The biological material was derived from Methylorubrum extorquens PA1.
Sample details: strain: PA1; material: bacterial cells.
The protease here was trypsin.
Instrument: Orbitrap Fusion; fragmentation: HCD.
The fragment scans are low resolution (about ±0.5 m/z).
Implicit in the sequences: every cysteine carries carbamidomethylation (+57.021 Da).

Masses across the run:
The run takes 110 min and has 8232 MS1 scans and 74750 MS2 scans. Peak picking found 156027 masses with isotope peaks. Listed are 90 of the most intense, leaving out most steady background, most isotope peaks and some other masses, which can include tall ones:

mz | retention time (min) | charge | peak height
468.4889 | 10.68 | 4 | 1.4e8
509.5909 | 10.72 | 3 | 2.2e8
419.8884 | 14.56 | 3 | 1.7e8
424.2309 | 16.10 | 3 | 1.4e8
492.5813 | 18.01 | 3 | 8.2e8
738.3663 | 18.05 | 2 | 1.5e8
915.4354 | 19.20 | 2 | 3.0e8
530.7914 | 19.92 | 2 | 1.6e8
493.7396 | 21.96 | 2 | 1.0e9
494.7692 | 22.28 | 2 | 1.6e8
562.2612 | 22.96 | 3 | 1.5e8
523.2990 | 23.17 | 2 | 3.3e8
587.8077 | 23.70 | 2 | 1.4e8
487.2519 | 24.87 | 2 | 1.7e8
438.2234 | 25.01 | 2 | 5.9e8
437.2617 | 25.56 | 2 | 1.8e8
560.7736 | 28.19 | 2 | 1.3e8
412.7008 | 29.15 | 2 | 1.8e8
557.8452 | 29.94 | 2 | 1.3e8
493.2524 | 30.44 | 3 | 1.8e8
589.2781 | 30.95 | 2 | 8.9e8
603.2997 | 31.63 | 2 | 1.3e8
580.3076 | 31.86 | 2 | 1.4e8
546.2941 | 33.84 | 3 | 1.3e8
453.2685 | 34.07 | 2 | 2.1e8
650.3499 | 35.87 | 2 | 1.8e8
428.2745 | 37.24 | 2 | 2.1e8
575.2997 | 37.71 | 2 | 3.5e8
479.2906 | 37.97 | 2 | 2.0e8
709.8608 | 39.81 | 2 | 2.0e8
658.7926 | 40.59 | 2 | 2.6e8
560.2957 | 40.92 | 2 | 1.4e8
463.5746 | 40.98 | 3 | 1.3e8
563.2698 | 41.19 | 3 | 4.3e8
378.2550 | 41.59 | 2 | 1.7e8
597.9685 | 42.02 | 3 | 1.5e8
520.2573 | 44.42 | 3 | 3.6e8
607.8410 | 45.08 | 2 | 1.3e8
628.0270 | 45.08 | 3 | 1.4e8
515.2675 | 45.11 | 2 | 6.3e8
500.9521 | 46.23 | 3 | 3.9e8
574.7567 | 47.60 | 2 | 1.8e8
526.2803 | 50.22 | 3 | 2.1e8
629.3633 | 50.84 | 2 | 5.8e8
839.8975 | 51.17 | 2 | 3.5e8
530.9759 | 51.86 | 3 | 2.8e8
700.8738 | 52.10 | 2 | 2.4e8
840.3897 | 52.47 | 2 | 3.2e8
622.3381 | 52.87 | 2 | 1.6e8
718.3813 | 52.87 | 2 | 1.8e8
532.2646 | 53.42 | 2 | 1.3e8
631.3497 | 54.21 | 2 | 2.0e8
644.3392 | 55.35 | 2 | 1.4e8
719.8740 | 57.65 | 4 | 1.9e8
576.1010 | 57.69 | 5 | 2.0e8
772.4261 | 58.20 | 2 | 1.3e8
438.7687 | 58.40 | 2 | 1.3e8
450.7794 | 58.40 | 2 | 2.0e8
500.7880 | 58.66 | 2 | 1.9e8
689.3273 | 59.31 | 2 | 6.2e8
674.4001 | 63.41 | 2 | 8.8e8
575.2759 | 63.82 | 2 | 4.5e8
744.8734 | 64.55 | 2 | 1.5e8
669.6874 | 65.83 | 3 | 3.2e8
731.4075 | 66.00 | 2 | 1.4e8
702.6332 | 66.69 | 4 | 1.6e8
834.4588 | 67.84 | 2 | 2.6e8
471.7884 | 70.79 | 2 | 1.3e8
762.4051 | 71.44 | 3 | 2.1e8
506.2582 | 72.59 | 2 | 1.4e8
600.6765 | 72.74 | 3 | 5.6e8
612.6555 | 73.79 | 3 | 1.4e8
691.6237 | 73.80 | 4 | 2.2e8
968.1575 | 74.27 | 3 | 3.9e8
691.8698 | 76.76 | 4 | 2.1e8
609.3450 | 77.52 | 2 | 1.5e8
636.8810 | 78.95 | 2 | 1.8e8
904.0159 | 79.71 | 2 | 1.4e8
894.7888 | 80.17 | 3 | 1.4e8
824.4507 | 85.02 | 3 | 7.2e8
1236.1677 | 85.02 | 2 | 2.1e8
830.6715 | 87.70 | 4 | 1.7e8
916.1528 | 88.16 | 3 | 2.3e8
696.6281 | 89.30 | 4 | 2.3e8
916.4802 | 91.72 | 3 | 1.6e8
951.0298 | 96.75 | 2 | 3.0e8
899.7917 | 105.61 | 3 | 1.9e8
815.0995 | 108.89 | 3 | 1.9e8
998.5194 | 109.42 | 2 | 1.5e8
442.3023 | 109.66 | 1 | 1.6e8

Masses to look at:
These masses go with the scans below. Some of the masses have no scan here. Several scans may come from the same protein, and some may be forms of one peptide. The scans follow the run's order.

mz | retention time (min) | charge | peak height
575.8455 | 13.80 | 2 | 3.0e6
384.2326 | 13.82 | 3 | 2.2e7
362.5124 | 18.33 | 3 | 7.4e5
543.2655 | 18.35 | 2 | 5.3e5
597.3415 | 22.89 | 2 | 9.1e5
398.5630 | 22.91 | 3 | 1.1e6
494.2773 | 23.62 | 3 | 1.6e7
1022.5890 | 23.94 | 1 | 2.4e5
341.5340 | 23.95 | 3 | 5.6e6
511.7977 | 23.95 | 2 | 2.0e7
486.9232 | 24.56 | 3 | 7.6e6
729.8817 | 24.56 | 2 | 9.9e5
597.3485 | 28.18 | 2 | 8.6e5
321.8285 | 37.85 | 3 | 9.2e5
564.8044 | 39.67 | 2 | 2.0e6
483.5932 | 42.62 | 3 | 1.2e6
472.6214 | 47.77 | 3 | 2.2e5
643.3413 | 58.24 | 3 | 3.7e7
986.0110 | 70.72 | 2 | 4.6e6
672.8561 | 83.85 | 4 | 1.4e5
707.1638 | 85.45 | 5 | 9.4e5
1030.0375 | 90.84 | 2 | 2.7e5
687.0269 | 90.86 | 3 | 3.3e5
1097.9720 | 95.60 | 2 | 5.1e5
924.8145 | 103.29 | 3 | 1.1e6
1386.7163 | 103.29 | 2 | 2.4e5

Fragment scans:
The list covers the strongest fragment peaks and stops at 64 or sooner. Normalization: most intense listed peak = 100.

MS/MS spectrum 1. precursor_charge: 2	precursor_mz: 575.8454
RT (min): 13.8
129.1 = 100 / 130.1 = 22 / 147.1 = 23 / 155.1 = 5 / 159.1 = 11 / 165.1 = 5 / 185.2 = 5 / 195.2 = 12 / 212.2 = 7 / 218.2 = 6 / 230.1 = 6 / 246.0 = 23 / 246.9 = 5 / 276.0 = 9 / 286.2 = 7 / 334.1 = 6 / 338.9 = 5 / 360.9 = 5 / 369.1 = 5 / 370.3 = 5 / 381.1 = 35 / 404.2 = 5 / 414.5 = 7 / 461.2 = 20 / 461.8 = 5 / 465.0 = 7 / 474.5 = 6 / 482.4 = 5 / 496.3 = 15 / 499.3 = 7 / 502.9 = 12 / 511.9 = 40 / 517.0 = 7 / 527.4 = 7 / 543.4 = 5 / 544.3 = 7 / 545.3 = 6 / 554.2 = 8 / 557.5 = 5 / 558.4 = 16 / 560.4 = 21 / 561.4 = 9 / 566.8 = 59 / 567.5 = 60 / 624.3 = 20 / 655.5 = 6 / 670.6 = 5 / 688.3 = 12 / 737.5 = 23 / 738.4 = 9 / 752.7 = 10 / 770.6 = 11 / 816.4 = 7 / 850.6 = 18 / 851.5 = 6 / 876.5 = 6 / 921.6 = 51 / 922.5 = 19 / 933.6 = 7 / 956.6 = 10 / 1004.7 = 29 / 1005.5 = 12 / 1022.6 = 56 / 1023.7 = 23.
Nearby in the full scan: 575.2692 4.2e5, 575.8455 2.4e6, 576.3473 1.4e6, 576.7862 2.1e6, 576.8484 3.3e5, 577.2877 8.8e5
Annotated peaks:
- y1+, 147.1
- y2+, 218.2
- y3+, 381.1
- y4+, 496.3
- y5+, 624.3
- y6+, 737.5
- y7+, 850.6
- y8+, 921.6
- y9+, 1022.6
- y9++, 511.9
- b2+, 230.1
- b5+, 527.4
- b6+, 655.5
- b7+, 770.6
- b8+, 933.6
- b9+, 1004.7
- y1-H2O+, 129.1
- b2-H2O+, 212.2
- b9++ or y9-H2O++, 502.9
- precursor-H2O++, 566.8
- y6+ isotope, 738.4
- y7+ isotope, 851.5
- y8+ isotope, 922.5
- b9+ isotope, 1005.5
- y9+ isotope, 1023.7
Sequence: KTALIKDYAK
Estimated probability: 99%

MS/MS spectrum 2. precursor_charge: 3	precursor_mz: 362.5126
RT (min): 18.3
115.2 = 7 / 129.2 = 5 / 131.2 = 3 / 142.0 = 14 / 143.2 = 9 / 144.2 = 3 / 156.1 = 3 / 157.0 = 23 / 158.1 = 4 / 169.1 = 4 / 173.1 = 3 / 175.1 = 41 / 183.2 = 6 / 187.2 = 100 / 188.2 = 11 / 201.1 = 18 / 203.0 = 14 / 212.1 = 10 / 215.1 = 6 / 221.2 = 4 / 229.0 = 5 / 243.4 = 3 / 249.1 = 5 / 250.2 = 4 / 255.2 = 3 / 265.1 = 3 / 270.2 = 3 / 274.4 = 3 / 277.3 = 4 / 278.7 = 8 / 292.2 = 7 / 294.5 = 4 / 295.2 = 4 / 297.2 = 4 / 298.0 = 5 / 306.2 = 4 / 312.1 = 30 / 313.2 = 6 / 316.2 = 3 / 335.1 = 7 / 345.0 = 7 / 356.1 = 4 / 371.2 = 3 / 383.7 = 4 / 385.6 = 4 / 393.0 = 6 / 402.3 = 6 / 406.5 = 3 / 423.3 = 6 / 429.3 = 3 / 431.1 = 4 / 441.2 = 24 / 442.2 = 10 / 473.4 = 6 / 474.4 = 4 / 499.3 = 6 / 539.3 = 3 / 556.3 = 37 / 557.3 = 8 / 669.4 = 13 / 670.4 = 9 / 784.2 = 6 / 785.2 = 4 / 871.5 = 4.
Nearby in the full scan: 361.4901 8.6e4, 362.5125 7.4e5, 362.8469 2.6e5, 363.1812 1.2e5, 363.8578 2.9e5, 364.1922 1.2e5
Annotated peaks:
- y1+, 175.1
- y2+, 312.1
- y3+, 441.2
- y4+, 556.3
- y4++, 278.7
- y5+, 669.4
- y5++, 335.1
- y7+, 871.5
- b2+, 215.1
- a2+, 187.2
- y1-H2O+ or y2++, 157.0
- y3+ isotope, 442.2
- y4+ isotope, 557.3
Sequence: TISDLDEHR
Estimated probability: 99%

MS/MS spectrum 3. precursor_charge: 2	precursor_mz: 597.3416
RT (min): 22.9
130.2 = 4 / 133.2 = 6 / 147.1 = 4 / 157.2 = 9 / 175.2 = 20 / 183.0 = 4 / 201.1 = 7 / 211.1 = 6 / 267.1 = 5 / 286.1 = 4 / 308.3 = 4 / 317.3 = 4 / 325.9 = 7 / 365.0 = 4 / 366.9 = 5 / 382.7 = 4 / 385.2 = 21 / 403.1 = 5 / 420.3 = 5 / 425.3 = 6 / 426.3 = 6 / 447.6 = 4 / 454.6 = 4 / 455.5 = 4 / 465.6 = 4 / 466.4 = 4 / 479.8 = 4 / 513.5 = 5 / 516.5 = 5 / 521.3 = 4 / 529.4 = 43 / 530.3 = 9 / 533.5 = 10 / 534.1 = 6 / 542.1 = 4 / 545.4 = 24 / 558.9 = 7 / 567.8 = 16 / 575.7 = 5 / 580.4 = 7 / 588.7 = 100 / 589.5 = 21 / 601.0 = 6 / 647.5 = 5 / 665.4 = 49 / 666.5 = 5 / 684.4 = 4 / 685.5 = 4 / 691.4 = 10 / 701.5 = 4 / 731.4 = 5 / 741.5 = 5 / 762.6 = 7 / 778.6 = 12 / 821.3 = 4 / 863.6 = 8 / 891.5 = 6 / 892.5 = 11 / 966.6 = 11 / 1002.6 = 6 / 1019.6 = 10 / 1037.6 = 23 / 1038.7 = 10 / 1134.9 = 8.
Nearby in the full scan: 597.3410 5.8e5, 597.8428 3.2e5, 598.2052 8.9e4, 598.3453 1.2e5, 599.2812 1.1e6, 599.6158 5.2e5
Annotated peaks:
- y1+, 175.2
- y4+, 529.4
- y6+, 741.5
- y9+, 1037.6
- b6+, 665.4
- b7+, 778.6
- b8+, 891.5
- b9+, 1019.6
- y1-H2O+, 157.2
- y2-NH3+, 286.1
- b3-NH3+, 308.3
- b5-NH3+, 533.5
- b6-H2O+, 647.5
- b9-NH3+, 1002.6
- a4+, 425.3
- precursor-H2O++, 588.7
- y4+ isotope, 530.3
- b6+ isotope, 666.5
- y9+ isotope, 1038.7
Sequence: RPAQPDLIQR
Estimated probability: 98%

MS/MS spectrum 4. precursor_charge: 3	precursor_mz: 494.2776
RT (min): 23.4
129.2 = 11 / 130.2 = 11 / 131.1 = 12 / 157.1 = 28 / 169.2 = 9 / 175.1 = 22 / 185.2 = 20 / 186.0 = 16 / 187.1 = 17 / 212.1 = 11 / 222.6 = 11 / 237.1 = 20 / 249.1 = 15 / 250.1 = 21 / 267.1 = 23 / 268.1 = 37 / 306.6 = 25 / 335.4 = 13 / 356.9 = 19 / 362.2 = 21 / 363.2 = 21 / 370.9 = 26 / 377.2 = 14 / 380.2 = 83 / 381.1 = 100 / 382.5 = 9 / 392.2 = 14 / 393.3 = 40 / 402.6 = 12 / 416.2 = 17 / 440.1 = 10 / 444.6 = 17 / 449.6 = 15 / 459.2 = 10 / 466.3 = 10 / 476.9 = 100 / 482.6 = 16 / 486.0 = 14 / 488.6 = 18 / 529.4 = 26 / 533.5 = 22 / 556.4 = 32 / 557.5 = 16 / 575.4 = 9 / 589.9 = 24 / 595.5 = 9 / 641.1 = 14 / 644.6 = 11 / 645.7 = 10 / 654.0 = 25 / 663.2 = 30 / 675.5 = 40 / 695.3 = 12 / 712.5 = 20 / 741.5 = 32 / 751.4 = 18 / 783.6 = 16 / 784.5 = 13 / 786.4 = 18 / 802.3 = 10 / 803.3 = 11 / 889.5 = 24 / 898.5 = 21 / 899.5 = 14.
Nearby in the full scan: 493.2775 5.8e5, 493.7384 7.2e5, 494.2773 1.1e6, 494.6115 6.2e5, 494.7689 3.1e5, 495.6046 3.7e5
Against scan 3, the neutral mass is about 287.14 Da heavier. Shared peaks include that scan's y1+, y4+ and y6+.
Annotated peaks:
- y1+, 175.1
- y4+, 529.4
- y5+, 644.6
- y6+, 741.5
- y11++, 675.5
- b6++, 370.9
- b8++, 476.9
- b9++, 533.5
- b10++, 589.9
- b11++, 654.0
- y3+ or a3+, 416.2
- precursor-H2O+++, 488.6
Sequence: MRRPAQPDLIQR
Estimated probability: 99%

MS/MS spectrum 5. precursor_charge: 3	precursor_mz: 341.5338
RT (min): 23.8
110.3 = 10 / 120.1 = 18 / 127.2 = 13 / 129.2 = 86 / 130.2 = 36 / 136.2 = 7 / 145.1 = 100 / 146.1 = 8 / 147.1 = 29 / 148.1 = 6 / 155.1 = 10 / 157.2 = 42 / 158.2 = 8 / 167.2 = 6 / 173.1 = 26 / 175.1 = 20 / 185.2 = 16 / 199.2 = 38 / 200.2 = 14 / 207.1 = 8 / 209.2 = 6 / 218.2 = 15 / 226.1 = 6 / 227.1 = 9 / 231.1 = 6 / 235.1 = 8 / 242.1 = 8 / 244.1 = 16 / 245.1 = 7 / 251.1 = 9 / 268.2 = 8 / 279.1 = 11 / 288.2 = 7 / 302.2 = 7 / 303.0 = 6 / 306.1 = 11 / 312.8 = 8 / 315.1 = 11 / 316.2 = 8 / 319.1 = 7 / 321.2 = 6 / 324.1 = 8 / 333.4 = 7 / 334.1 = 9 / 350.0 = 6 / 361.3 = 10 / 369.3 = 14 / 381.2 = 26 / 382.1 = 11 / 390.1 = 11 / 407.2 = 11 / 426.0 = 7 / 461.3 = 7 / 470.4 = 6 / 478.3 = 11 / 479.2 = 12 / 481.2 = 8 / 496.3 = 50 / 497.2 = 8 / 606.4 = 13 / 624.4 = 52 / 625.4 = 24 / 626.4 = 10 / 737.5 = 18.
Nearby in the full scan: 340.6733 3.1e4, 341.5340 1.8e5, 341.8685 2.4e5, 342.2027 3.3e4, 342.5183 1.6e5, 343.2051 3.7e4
Compared with scan 1, this peptide measures about 128.10 Da lighter. Shared peaks include that scan's y1+, y2+, y3+, y4+, y5+ and y6+.
Annotated peaks:
- y1+, 147.1
- y2+, 218.2
- y3+, 381.2
- y4+, 496.3
- y5+, 624.4
- y6+, 737.5
- y6++, 369.3
- y7++, 426.0
- y8++, 461.3
- b2+, 173.1
- y1-H2O+, 129.2
- y4-H2O+, 478.3
- y4-NH3+, 479.2
- y5-H2O+, 606.4
- b2-H2O+, 155.1
- b3-H2O+, 268.2
- a2+, 145.1
- Y immonium, 136.2
- y4+ isotope, 497.2
- y5+ isotope, 625.4
Sequence: TALIKDYAK
Estimated probability: 99%

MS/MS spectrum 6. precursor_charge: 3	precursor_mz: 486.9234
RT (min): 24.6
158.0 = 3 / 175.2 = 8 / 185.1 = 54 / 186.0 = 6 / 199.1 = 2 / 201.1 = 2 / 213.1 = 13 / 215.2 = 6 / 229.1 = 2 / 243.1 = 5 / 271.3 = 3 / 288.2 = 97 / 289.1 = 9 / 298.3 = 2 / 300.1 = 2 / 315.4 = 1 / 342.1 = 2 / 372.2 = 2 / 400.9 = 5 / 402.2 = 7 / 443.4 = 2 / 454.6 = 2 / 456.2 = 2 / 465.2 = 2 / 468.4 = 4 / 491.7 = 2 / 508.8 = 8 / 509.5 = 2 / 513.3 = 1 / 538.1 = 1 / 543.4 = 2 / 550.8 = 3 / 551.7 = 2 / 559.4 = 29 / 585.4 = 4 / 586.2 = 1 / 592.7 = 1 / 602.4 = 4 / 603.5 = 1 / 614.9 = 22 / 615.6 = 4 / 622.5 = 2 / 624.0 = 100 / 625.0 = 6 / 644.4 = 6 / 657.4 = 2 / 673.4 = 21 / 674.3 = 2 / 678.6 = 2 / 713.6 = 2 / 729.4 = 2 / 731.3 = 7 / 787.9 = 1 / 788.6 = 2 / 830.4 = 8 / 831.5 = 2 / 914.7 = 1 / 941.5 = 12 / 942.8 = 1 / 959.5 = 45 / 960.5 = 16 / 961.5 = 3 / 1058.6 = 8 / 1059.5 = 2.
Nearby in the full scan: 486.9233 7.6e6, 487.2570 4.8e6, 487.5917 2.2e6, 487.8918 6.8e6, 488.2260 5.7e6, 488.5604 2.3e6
Annotated peaks:
- y1+, 175.2
- y2+, 288.2
- y6+, 644.4
- y7++, 400.9
- y8++, 465.2
- y9++, 508.8
- y10++, 559.4
- y11++, 624.0
- y12++, 673.4
- b2+, 213.1
- y1-NH3+, 158.0
- y2-NH3+, 271.3
- y11-H2O++, 614.9
- a2+, 185.1
Sequence: LVETSERPSGDLR
Estimated probability: 99%

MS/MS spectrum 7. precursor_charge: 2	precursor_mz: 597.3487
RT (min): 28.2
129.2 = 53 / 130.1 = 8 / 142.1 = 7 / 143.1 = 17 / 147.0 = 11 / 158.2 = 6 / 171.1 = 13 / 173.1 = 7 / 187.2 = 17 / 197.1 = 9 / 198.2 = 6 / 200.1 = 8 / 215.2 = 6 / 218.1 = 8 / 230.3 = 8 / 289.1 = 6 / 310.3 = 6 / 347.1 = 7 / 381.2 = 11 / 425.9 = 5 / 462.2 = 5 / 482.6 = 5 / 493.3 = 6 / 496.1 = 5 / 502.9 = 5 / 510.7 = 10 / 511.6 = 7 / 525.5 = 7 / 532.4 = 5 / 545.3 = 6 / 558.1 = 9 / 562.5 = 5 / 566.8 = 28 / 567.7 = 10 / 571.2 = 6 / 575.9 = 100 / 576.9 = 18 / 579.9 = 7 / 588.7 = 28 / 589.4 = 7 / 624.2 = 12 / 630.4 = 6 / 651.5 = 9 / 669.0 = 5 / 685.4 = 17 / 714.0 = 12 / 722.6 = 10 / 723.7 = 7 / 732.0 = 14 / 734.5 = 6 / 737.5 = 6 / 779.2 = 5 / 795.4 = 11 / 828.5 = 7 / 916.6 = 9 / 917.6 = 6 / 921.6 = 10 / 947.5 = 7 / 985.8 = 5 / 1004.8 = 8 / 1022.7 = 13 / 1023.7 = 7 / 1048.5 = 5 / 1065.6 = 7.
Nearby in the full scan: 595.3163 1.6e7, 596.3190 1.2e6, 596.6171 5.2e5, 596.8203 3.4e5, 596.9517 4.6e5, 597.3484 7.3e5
Annotated peaks: none made
Sequence: no reliable match

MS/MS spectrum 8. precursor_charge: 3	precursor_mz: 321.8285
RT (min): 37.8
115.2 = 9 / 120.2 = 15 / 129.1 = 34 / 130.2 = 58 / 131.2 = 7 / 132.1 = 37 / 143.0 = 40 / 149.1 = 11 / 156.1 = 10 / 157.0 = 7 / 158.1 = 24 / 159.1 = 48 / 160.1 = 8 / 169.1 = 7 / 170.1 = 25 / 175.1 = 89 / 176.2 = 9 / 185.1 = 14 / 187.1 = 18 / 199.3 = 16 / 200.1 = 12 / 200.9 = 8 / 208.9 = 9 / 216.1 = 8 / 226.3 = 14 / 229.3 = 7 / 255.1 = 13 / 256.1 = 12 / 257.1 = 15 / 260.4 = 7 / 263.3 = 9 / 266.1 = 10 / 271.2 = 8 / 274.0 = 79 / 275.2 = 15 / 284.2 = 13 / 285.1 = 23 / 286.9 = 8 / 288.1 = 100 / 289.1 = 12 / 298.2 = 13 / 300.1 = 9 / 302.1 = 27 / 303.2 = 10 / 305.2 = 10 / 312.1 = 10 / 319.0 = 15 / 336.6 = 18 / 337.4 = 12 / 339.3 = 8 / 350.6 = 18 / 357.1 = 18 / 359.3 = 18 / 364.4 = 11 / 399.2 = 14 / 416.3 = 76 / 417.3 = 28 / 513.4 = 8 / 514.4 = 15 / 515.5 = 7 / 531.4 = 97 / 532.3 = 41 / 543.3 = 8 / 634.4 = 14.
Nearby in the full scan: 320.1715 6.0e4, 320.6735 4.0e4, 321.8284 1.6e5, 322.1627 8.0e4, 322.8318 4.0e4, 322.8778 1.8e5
Annotated peaks:
- y1+, 175.1
- y2+, 288.1
- y3+, 416.3
- y4+, 531.4
- y5++, 359.3
- y1-NH3+, 158.1
- y4-H2O+, 513.4
- W immonium, 159.1
- y3+ isotope, 417.3
- y4+ isotope, 532.3
Sequence: MDWDKIR
Estimated probability: 98%

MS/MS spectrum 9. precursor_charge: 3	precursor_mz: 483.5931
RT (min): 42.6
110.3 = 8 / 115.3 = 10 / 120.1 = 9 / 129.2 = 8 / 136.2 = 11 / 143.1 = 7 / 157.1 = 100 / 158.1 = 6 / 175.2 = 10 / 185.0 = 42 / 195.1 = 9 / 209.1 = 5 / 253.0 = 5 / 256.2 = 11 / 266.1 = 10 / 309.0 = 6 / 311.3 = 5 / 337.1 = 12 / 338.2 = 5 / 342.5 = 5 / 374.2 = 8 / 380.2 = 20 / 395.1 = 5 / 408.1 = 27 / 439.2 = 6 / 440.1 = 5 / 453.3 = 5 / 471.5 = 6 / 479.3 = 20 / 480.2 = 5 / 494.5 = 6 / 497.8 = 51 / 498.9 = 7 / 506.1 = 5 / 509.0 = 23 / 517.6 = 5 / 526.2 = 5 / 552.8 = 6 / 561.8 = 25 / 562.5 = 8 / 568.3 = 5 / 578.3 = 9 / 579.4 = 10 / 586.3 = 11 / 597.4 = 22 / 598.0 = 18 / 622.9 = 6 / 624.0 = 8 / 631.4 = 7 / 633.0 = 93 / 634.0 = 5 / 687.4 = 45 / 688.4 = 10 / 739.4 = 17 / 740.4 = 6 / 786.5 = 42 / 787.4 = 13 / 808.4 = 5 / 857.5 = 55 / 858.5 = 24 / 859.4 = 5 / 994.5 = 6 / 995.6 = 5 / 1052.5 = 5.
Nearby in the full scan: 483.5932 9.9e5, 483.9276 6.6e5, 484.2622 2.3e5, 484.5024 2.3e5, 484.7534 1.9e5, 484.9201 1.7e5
Annotated peaks:
- y1+, 175.2
- y3+, 439.2
- y4+, 586.3
- y5+, 687.4
- y6+, 786.5
- y7+, 857.5
- y8+, 994.5
- y8++, 497.8
- y9++, 526.2
- y10++, 561.8
- y11++, 597.4
- y12++, 633.0
- b2+, 185.0
- b3+, 256.2
- y4-H2O+, 568.3
- y10-H2O++, 552.8
- y12-H2O++, 624.0
- b5-H2O+, 380.2
- y1-H2O+ or a2+, 157.1
- H immonium, 110.3
- F immonium, 120.1
- Y immonium, 136.2
- y5+ isotope, 688.4
- y6+ isotope, 787.4
- y7+ isotope, 858.5
Sequence: ALAAAGHAVTFTYR
Estimated probability: 99%

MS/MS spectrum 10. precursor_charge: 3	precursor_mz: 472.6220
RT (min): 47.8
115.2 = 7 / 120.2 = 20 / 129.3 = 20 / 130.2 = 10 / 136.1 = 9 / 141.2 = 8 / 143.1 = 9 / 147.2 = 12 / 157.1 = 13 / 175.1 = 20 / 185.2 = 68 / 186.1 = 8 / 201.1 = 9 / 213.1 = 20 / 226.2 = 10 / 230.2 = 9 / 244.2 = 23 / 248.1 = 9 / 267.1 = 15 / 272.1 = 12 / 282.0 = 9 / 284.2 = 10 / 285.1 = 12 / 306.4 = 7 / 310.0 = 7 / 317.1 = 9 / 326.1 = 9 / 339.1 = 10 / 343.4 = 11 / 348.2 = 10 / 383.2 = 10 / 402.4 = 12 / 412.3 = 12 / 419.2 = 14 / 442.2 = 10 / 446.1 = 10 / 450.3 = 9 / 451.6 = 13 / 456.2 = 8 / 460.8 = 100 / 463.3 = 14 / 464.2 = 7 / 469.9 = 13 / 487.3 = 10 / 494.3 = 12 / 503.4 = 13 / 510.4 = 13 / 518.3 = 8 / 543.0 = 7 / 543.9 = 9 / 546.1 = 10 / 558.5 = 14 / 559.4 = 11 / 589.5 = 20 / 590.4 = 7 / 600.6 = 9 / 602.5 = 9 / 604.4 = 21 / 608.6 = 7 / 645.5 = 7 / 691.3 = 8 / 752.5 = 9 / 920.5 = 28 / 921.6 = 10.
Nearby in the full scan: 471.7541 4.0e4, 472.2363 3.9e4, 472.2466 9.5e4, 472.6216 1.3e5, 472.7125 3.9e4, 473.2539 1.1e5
Annotated peaks:
- y1+, 175.1
- y4+, 487.3
- y5+, 558.5
- y7+, 752.5
- y8++, 412.3
- y9+, 920.5
- y9++, 460.8
- y10++, 510.4
- y11++, 546.1
- y12++, 602.5
- b2+, 213.1
- b3+, 326.1
- y1-H2O+, 157.1
- y2-H2O+, 285.1
- b10-H2O++, 456.2
- a2+, 185.2
- y9+ isotope, 921.6
Sequence: IVLAVPAGHALAQR
Estimated probability: 99%

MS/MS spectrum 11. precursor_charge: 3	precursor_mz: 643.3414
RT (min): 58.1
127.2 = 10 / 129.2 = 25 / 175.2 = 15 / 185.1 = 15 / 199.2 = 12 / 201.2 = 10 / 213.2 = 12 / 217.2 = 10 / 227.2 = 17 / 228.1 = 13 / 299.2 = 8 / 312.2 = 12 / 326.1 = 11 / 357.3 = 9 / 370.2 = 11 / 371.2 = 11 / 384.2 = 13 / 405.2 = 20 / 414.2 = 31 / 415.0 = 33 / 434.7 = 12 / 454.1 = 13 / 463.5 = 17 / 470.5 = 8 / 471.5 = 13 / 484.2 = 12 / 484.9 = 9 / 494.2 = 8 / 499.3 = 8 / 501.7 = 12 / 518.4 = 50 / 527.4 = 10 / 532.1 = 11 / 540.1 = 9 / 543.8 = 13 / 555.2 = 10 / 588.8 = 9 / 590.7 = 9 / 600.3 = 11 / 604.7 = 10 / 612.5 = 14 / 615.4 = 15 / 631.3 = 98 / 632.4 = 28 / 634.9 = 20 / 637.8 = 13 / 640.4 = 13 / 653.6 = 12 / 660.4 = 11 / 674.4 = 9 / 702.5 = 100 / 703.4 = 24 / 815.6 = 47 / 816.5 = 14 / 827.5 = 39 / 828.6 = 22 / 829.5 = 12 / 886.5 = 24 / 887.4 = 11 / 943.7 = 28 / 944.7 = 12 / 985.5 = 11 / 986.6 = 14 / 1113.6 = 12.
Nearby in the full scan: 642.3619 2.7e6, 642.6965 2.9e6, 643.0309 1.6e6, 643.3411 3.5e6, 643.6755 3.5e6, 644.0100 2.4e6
Annotated peaks:
- y1+, 175.2
- y3+, 405.2
- y4+, 518.4
- y5+, 631.3
- y6+, 702.5
- y7+, 815.6
- y8+, 943.7
- y11++, 634.9
- b4+, 415.0
- b7+, 660.4
- b9+, 886.5
- b10+, 985.5
- b11+, 1113.6
- b5-NH3+, 499.3
- b6-H2O+, 555.2
- y5+ isotope, 632.4
- y6+ isotope, 703.4
- y7+ isotope, 816.5
- b9+ isotope, 887.4
- y8+ isotope, 944.7
Sequence: GNKDTGSPEVQIAILTER
Estimated probability: 99%

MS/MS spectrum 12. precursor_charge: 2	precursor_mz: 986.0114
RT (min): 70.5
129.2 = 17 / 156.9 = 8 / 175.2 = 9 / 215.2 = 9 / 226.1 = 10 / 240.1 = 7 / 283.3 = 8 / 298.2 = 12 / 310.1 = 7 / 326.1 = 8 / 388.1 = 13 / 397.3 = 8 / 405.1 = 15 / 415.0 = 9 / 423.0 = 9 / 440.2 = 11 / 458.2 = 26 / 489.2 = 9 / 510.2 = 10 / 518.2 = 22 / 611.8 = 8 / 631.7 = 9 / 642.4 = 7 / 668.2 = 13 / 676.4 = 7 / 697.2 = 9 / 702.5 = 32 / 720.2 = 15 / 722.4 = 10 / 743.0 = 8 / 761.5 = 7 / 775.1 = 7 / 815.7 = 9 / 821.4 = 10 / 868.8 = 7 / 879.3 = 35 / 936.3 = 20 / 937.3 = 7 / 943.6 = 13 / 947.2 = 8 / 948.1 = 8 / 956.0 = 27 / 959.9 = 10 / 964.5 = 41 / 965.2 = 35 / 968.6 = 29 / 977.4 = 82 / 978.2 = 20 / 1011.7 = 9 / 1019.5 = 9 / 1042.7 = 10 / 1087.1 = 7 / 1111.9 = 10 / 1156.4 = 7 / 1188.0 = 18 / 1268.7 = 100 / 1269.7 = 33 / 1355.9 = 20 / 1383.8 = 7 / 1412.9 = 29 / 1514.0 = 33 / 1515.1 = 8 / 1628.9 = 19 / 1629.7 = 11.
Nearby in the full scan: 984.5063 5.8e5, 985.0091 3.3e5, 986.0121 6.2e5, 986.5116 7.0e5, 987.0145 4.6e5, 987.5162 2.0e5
Against scan 11, the neutral mass is about 43.01 Da heavier. Recurring here: scan 11's y1+, y3+, y4+, y6+, y7+ and y8+. Shifted by that mass: scan 11's b4+ to 458.2, b11+ to 1156.4.
Annotated peaks:
- y1+, 175.2
- y3+, 405.1
- y4+, 518.2
- y6+, 702.5
- y7+, 815.7
- y8+, 943.6
- y9+, 1042.7
- y11+, 1268.7
- y12+, 1355.9
- y13+, 1412.9
- y14+, 1514.0
- y15+, 1628.9
- y16++, 879.3
- y17++, 936.3
- b2+, 215.2
- b4+, 458.2
- b11+, 1156.4
- y3-NH3+, 388.1
- b3-NH3+, 326.1
- b4-H2O+, 440.2
- b15-H2O++, 775.1
- precursor-H2O++, 977.4
- y14+ isotope, 1515.1
- y15+ isotope, 1629.7
Sequence: (+43.01)-GNKDTGSPEVQIAILTER
Estimated probability: 80%

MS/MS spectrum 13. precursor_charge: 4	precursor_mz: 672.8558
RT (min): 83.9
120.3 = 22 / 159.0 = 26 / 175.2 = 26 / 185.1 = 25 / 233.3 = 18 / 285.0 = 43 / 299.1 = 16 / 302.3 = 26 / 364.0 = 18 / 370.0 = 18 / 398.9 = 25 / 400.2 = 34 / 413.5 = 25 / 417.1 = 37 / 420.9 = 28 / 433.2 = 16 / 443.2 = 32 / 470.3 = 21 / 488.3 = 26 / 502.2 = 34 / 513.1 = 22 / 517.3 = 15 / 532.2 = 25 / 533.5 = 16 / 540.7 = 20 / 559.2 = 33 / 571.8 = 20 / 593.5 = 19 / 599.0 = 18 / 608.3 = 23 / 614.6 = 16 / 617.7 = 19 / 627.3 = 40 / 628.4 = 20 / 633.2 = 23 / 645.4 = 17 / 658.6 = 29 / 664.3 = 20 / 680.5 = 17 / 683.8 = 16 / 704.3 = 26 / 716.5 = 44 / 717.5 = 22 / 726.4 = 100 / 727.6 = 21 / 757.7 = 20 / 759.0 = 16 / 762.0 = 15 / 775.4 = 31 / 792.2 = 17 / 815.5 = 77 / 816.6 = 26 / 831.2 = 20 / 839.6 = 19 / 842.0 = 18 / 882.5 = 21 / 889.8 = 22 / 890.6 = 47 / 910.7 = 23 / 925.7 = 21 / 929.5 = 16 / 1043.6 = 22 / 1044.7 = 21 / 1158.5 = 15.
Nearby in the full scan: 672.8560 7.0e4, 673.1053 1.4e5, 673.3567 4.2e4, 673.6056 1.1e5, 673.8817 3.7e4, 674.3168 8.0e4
Annotated peaks:
- y1+, 175.2
- y4+, 470.3
- y5+, 633.2
- y6+, 704.3
- y7+, 775.4
- y16++, 889.8
- y17++, 925.7
- b5+, 513.1
- b6+, 627.3
- b7+, 726.4
- b8+, 839.6
- b15-H2O++, 762.0
- a3+, 285.0
- b6+ isotope, 628.4
Sequence: RGVTVNVIAPGFIDTEMLAAYASHR
Estimated probability: 95%

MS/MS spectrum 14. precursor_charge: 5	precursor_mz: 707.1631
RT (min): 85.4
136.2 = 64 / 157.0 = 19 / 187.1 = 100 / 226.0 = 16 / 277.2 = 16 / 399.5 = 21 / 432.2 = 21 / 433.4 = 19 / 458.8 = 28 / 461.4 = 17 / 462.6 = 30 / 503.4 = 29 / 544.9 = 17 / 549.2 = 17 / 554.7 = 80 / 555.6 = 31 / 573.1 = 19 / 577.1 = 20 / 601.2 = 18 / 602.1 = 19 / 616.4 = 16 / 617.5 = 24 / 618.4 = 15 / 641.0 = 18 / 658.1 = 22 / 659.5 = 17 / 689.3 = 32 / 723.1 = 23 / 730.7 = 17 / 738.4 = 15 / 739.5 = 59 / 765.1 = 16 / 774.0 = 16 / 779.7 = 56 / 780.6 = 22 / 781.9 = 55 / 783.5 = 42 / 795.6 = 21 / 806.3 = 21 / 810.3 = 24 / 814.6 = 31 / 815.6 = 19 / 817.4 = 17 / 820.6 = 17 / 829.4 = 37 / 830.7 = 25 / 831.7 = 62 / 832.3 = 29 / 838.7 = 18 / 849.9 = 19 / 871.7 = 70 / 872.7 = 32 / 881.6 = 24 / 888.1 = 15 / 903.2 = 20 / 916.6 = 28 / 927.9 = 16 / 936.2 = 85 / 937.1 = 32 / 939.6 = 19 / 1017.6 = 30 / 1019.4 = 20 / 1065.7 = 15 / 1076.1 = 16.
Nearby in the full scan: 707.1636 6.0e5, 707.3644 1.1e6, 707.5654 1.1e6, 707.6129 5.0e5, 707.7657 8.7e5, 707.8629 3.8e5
Annotated peaks:
- y4+, 432.2
- y5+, 503.4
- y6+, 616.4
- y7+, 779.7
- y8+, 916.6
- y8++, 458.8
- y9+, 1017.6
- y10++, 544.9
- y12++, 658.1
- y13++, 739.5
- y15++, 831.7
- b15++, 814.6
- b16++, 871.7
- b17++, 936.2
- a2+, 187.1
- Y immonium, 136.2
- y7+ isotope, 780.6
Sequence: TISDLDEHRLVSFGGNEPSYLLATHYLASIGR
Estimated probability: 90%

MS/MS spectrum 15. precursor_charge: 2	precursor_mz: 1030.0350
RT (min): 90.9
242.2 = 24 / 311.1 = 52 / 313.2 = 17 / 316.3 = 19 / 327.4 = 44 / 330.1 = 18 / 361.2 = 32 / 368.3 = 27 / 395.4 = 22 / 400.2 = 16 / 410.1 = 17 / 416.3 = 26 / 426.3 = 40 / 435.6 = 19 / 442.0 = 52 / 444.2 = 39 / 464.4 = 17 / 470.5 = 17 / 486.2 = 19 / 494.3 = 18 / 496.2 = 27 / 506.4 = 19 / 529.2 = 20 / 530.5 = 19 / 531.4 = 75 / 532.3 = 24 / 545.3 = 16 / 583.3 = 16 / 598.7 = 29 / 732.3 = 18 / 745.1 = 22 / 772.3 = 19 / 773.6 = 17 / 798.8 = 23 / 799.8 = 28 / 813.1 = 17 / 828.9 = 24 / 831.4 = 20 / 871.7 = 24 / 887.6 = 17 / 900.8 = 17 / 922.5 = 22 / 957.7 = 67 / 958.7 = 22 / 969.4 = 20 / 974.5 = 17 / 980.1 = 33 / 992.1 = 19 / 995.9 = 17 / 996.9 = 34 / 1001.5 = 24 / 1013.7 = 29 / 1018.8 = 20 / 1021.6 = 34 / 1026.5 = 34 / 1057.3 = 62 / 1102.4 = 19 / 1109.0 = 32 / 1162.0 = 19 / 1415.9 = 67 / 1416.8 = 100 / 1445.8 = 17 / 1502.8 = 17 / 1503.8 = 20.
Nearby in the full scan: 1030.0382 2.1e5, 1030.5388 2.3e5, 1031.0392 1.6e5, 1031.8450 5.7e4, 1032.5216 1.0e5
Annotated peaks:
- y3+, 361.2
- y5+, 531.4
- y8+, 772.3
- y9+, 900.8
- y10+, 957.7
- y14+, 1415.9
- y15+, 1502.8
- b3+, 316.3
- b5+, 444.2
- b5-H2O+, 426.3
- a5+, 416.3
- y11++ or a6+, 529.2
- y5+ isotope, 532.3
- y10+ isotope, 958.7
Sequence: AMLGALSPFDVGQAAVVAGER
Estimated probability: 99%

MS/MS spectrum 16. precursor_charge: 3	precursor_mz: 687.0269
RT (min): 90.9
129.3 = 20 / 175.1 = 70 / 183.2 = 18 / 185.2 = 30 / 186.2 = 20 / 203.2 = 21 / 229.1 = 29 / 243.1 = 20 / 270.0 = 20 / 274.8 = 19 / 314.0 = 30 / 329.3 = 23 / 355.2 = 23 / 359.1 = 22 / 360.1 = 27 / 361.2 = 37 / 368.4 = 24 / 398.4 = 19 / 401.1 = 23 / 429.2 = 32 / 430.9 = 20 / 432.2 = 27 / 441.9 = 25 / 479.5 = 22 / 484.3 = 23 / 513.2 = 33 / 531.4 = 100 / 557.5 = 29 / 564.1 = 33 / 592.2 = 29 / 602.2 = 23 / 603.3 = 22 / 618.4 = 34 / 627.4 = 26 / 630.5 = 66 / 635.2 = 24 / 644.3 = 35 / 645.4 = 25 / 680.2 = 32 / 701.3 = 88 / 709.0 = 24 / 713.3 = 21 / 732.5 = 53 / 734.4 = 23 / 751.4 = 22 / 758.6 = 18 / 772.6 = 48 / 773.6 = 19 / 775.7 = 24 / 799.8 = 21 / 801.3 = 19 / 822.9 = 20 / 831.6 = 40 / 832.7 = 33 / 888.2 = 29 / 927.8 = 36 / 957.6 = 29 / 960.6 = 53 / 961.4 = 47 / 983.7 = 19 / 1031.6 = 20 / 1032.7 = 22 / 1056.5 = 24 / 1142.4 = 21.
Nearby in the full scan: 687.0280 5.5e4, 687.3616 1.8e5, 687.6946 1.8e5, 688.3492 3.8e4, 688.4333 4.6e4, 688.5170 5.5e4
The same neutral mass as scan 15, in a different charge state and at about the same time. Recurring here: scan 15's y3+, y5+, y8+ and y10+.
Annotated peaks:
- y1+, 175.1
- y3+, 361.2
- y4+, 432.2
- y5+, 531.4
- y6+, 630.5
- y7+, 701.3
- y8+, 772.6
- y10+, 957.6
- y10++, 479.5
- y11+, 1056.5
- b2+, 203.2
- b6+, 557.5
- b14++, 680.2
- b4-H2O+, 355.2
- b13++ or b7+, 644.3
- y8+ isotope, 773.6
Sequence: AMLGALSPFDVGQAAVVAGER
Estimated probability: 99%

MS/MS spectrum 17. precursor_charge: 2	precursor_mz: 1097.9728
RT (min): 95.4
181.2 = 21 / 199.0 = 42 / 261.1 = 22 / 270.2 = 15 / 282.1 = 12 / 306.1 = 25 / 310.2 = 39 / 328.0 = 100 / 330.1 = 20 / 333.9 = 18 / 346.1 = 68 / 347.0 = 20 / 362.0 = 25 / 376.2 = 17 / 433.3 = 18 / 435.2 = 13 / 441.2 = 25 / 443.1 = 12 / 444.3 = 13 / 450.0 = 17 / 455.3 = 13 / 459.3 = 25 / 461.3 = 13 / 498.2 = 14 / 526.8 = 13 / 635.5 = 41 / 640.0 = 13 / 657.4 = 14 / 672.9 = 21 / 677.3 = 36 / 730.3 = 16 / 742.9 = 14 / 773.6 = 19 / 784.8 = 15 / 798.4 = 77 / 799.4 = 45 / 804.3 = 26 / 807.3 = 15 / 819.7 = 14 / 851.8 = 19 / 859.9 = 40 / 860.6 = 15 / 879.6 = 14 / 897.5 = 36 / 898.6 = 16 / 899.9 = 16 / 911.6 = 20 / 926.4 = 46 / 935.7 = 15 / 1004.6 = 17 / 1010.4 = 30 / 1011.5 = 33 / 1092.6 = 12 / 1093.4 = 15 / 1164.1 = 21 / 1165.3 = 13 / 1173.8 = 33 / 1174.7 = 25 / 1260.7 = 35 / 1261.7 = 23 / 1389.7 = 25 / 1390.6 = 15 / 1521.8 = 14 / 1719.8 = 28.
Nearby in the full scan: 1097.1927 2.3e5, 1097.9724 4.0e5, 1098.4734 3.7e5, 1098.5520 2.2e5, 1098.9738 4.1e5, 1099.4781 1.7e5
Annotated peaks:
- y2+, 306.1
- y3+, 435.2
- y5+, 635.5
- y6+, 798.4
- y7+, 897.5
- y8+, 1010.4
- y9+, 1173.8
- y10+, 1260.7
- y11+, 1389.7
- y14++, 859.9
- b3+, 346.1
- b2-H2O+, 199.0
- b3-H2O+, 328.0
- b4-H2O+, 459.3
- b6-H2O+, 657.4
- y6+ isotope, 799.4
- y7+ isotope, 898.6
- y9+ isotope, 1174.7
- y10+ isotope, 1261.7
- y11+ isotope, 1390.6
Sequence: ESEMPTMESYLVYAEEMR
Estimated probability: 99%

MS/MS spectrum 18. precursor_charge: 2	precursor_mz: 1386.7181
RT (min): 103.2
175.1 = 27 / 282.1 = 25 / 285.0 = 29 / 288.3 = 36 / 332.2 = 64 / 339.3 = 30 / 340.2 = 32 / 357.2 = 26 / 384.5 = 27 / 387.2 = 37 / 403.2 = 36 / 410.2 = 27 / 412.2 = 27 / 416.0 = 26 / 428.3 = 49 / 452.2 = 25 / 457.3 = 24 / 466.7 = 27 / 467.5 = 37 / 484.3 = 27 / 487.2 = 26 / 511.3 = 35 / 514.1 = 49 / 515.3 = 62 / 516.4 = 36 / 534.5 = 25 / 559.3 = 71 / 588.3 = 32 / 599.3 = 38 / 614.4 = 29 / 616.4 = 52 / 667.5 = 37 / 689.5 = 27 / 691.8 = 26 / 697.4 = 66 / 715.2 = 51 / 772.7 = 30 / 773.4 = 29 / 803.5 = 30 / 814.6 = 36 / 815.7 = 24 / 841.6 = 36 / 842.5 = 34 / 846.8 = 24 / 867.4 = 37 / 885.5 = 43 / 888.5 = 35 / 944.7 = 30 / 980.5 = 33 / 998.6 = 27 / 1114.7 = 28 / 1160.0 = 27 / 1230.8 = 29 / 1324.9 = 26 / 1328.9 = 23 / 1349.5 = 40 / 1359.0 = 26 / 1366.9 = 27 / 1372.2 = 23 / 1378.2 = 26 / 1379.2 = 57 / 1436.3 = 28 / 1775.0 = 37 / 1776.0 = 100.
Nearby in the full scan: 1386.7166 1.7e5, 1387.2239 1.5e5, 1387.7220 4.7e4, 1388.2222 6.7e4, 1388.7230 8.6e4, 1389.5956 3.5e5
Annotated peaks:
- y2+, 288.3
- y3+, 387.2
- y4+, 515.3
- y5+, 614.4
- y7+, 814.6
- y10+, 1114.7
- y12+, 1328.9
- y16+, 1775.0
- y17++, 944.7
- b3+, 332.2
- b4+, 403.2
- b6+, 559.3
- b7+, 616.4
- b10+, 885.5
- b11+, 998.6
- b8-H2O+, 697.4
- a2+ or y1+, 175.1
- y7+ isotope, 815.7
Sequence: AMEAGVGVGILPDYAVDGNESLVQVLR
Estimated probability: 99%

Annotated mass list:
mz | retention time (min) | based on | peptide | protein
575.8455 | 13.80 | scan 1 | KTALIKDYAK | rpsO
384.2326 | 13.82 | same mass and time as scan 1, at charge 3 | KTALIKDYAK | rpsO
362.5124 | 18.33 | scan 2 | TISDLDEHR | LysR family transcriptional regulator (A0A1S1NXM7)
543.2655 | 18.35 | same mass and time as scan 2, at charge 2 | TISDLDEHR | LysR family transcriptional regulator (A0A1S1NXM7)
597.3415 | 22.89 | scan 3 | RPAQPDLIQR | LysR family transcriptional regulator (A0A1S1NXM7)
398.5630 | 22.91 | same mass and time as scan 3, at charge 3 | RPAQPDLIQR | LysR family transcriptional regulator (A0A1S1NXM7)
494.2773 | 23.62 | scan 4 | MRRPAQPDLIQR | LysR family transcriptional regulator (A0A1S1NXM7)
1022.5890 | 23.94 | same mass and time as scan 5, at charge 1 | TALIKDYAK | rpsO
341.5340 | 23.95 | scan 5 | TALIKDYAK | rpsO
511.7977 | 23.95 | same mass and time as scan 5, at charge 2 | TALIKDYAK | rpsO
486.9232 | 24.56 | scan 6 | LVETSERPSGDLR | LysR family transcriptional regulator (A0A1S1NXM7)
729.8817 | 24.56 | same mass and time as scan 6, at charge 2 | LVETSERPSGDLR | LysR family transcriptional regulator (A0A1S1NXM7)
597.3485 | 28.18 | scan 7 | unassigned | -
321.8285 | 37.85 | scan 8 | MDWDKIR | LysR family transcriptional regulator (A0A1S1NXM7)
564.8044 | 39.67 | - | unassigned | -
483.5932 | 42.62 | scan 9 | ALAAAGHAVTFTYR | Putative 3-oxoacyl-[acyl-carrier-protein] reductase (FabG-like) (A0A2N9AJ21)
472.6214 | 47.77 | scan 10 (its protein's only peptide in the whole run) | IVLAVPAGHALAQR | LysR family transcriptional regulator (A0A1S1P1C9) (rests on one peptide)
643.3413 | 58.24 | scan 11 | GNKDTGSPEVQIAILTER | rpsO
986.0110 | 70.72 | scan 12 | (+43.01)-GNKDTGSPEVQIAILTER (uncertain) | rpsO, if the peptide is right
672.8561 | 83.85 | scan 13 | RGVTVNVIAPGFIDTEMLAAYASHR | Putative 3-oxoacyl-[acyl-carrier-protein] reductase (FabG-like) (A0A2N9AJ21)
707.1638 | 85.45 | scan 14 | TISDLDEHRLVSFGGNEPSYLLATHYLASIGR | LysR family transcriptional regulator (A0A1S1NXM7)
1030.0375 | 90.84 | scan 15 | AMLGALSPFDVGQAAVVAGER | Phosphatidate cytidylyltransferase (A0A1S1P1C6)
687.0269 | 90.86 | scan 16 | AMLGALSPFDVGQAAVVAGER | Phosphatidate cytidylyltransferase (A0A1S1P1C6)
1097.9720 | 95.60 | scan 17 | ESEMPTMESYLVYAEEMR | LysR family transcriptional regulator (A0A1S1NXM7)
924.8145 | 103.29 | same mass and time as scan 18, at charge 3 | AMEAGVGVGILPDYAVDGNESLVQVLR | LysR family transcriptional regulator (A0A1S1NXM7)
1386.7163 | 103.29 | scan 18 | AMEAGVGVGILPDYAVDGNESLVQVLR | LysR family transcriptional regulator (A0A1S1NXM7)

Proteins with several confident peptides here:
- Scans 1, 5 and 11: 3 peptides of Small ribosomal subunit protein uS15 (rpsO, A9W8P9, Methylorubrum extorquens). These scans cover residues 8-35 of its 89 residues. Scan 12 may belong here too.
- Scans 2, 3, 4, 6, 8, 14, 17 and 18: 8 peptides of LysR family transcriptional regulator (BK022_18770, A0A1S1NXM7, Methylorubrum extorquens). These scans cover residues 1-7, 82-94, 144-155, 179-210 and 231-275 of its 296 residues.
- Scans 9 and 13: 2 peptides of Putative 3-oxoacyl-[acyl-carrier-protein] reductase (FabG-like) (TK0001_0765, A0A2N9AJ21, Methylorubrum extorquens). These scans cover residues 28-41 and 180-204 of its 257 residues.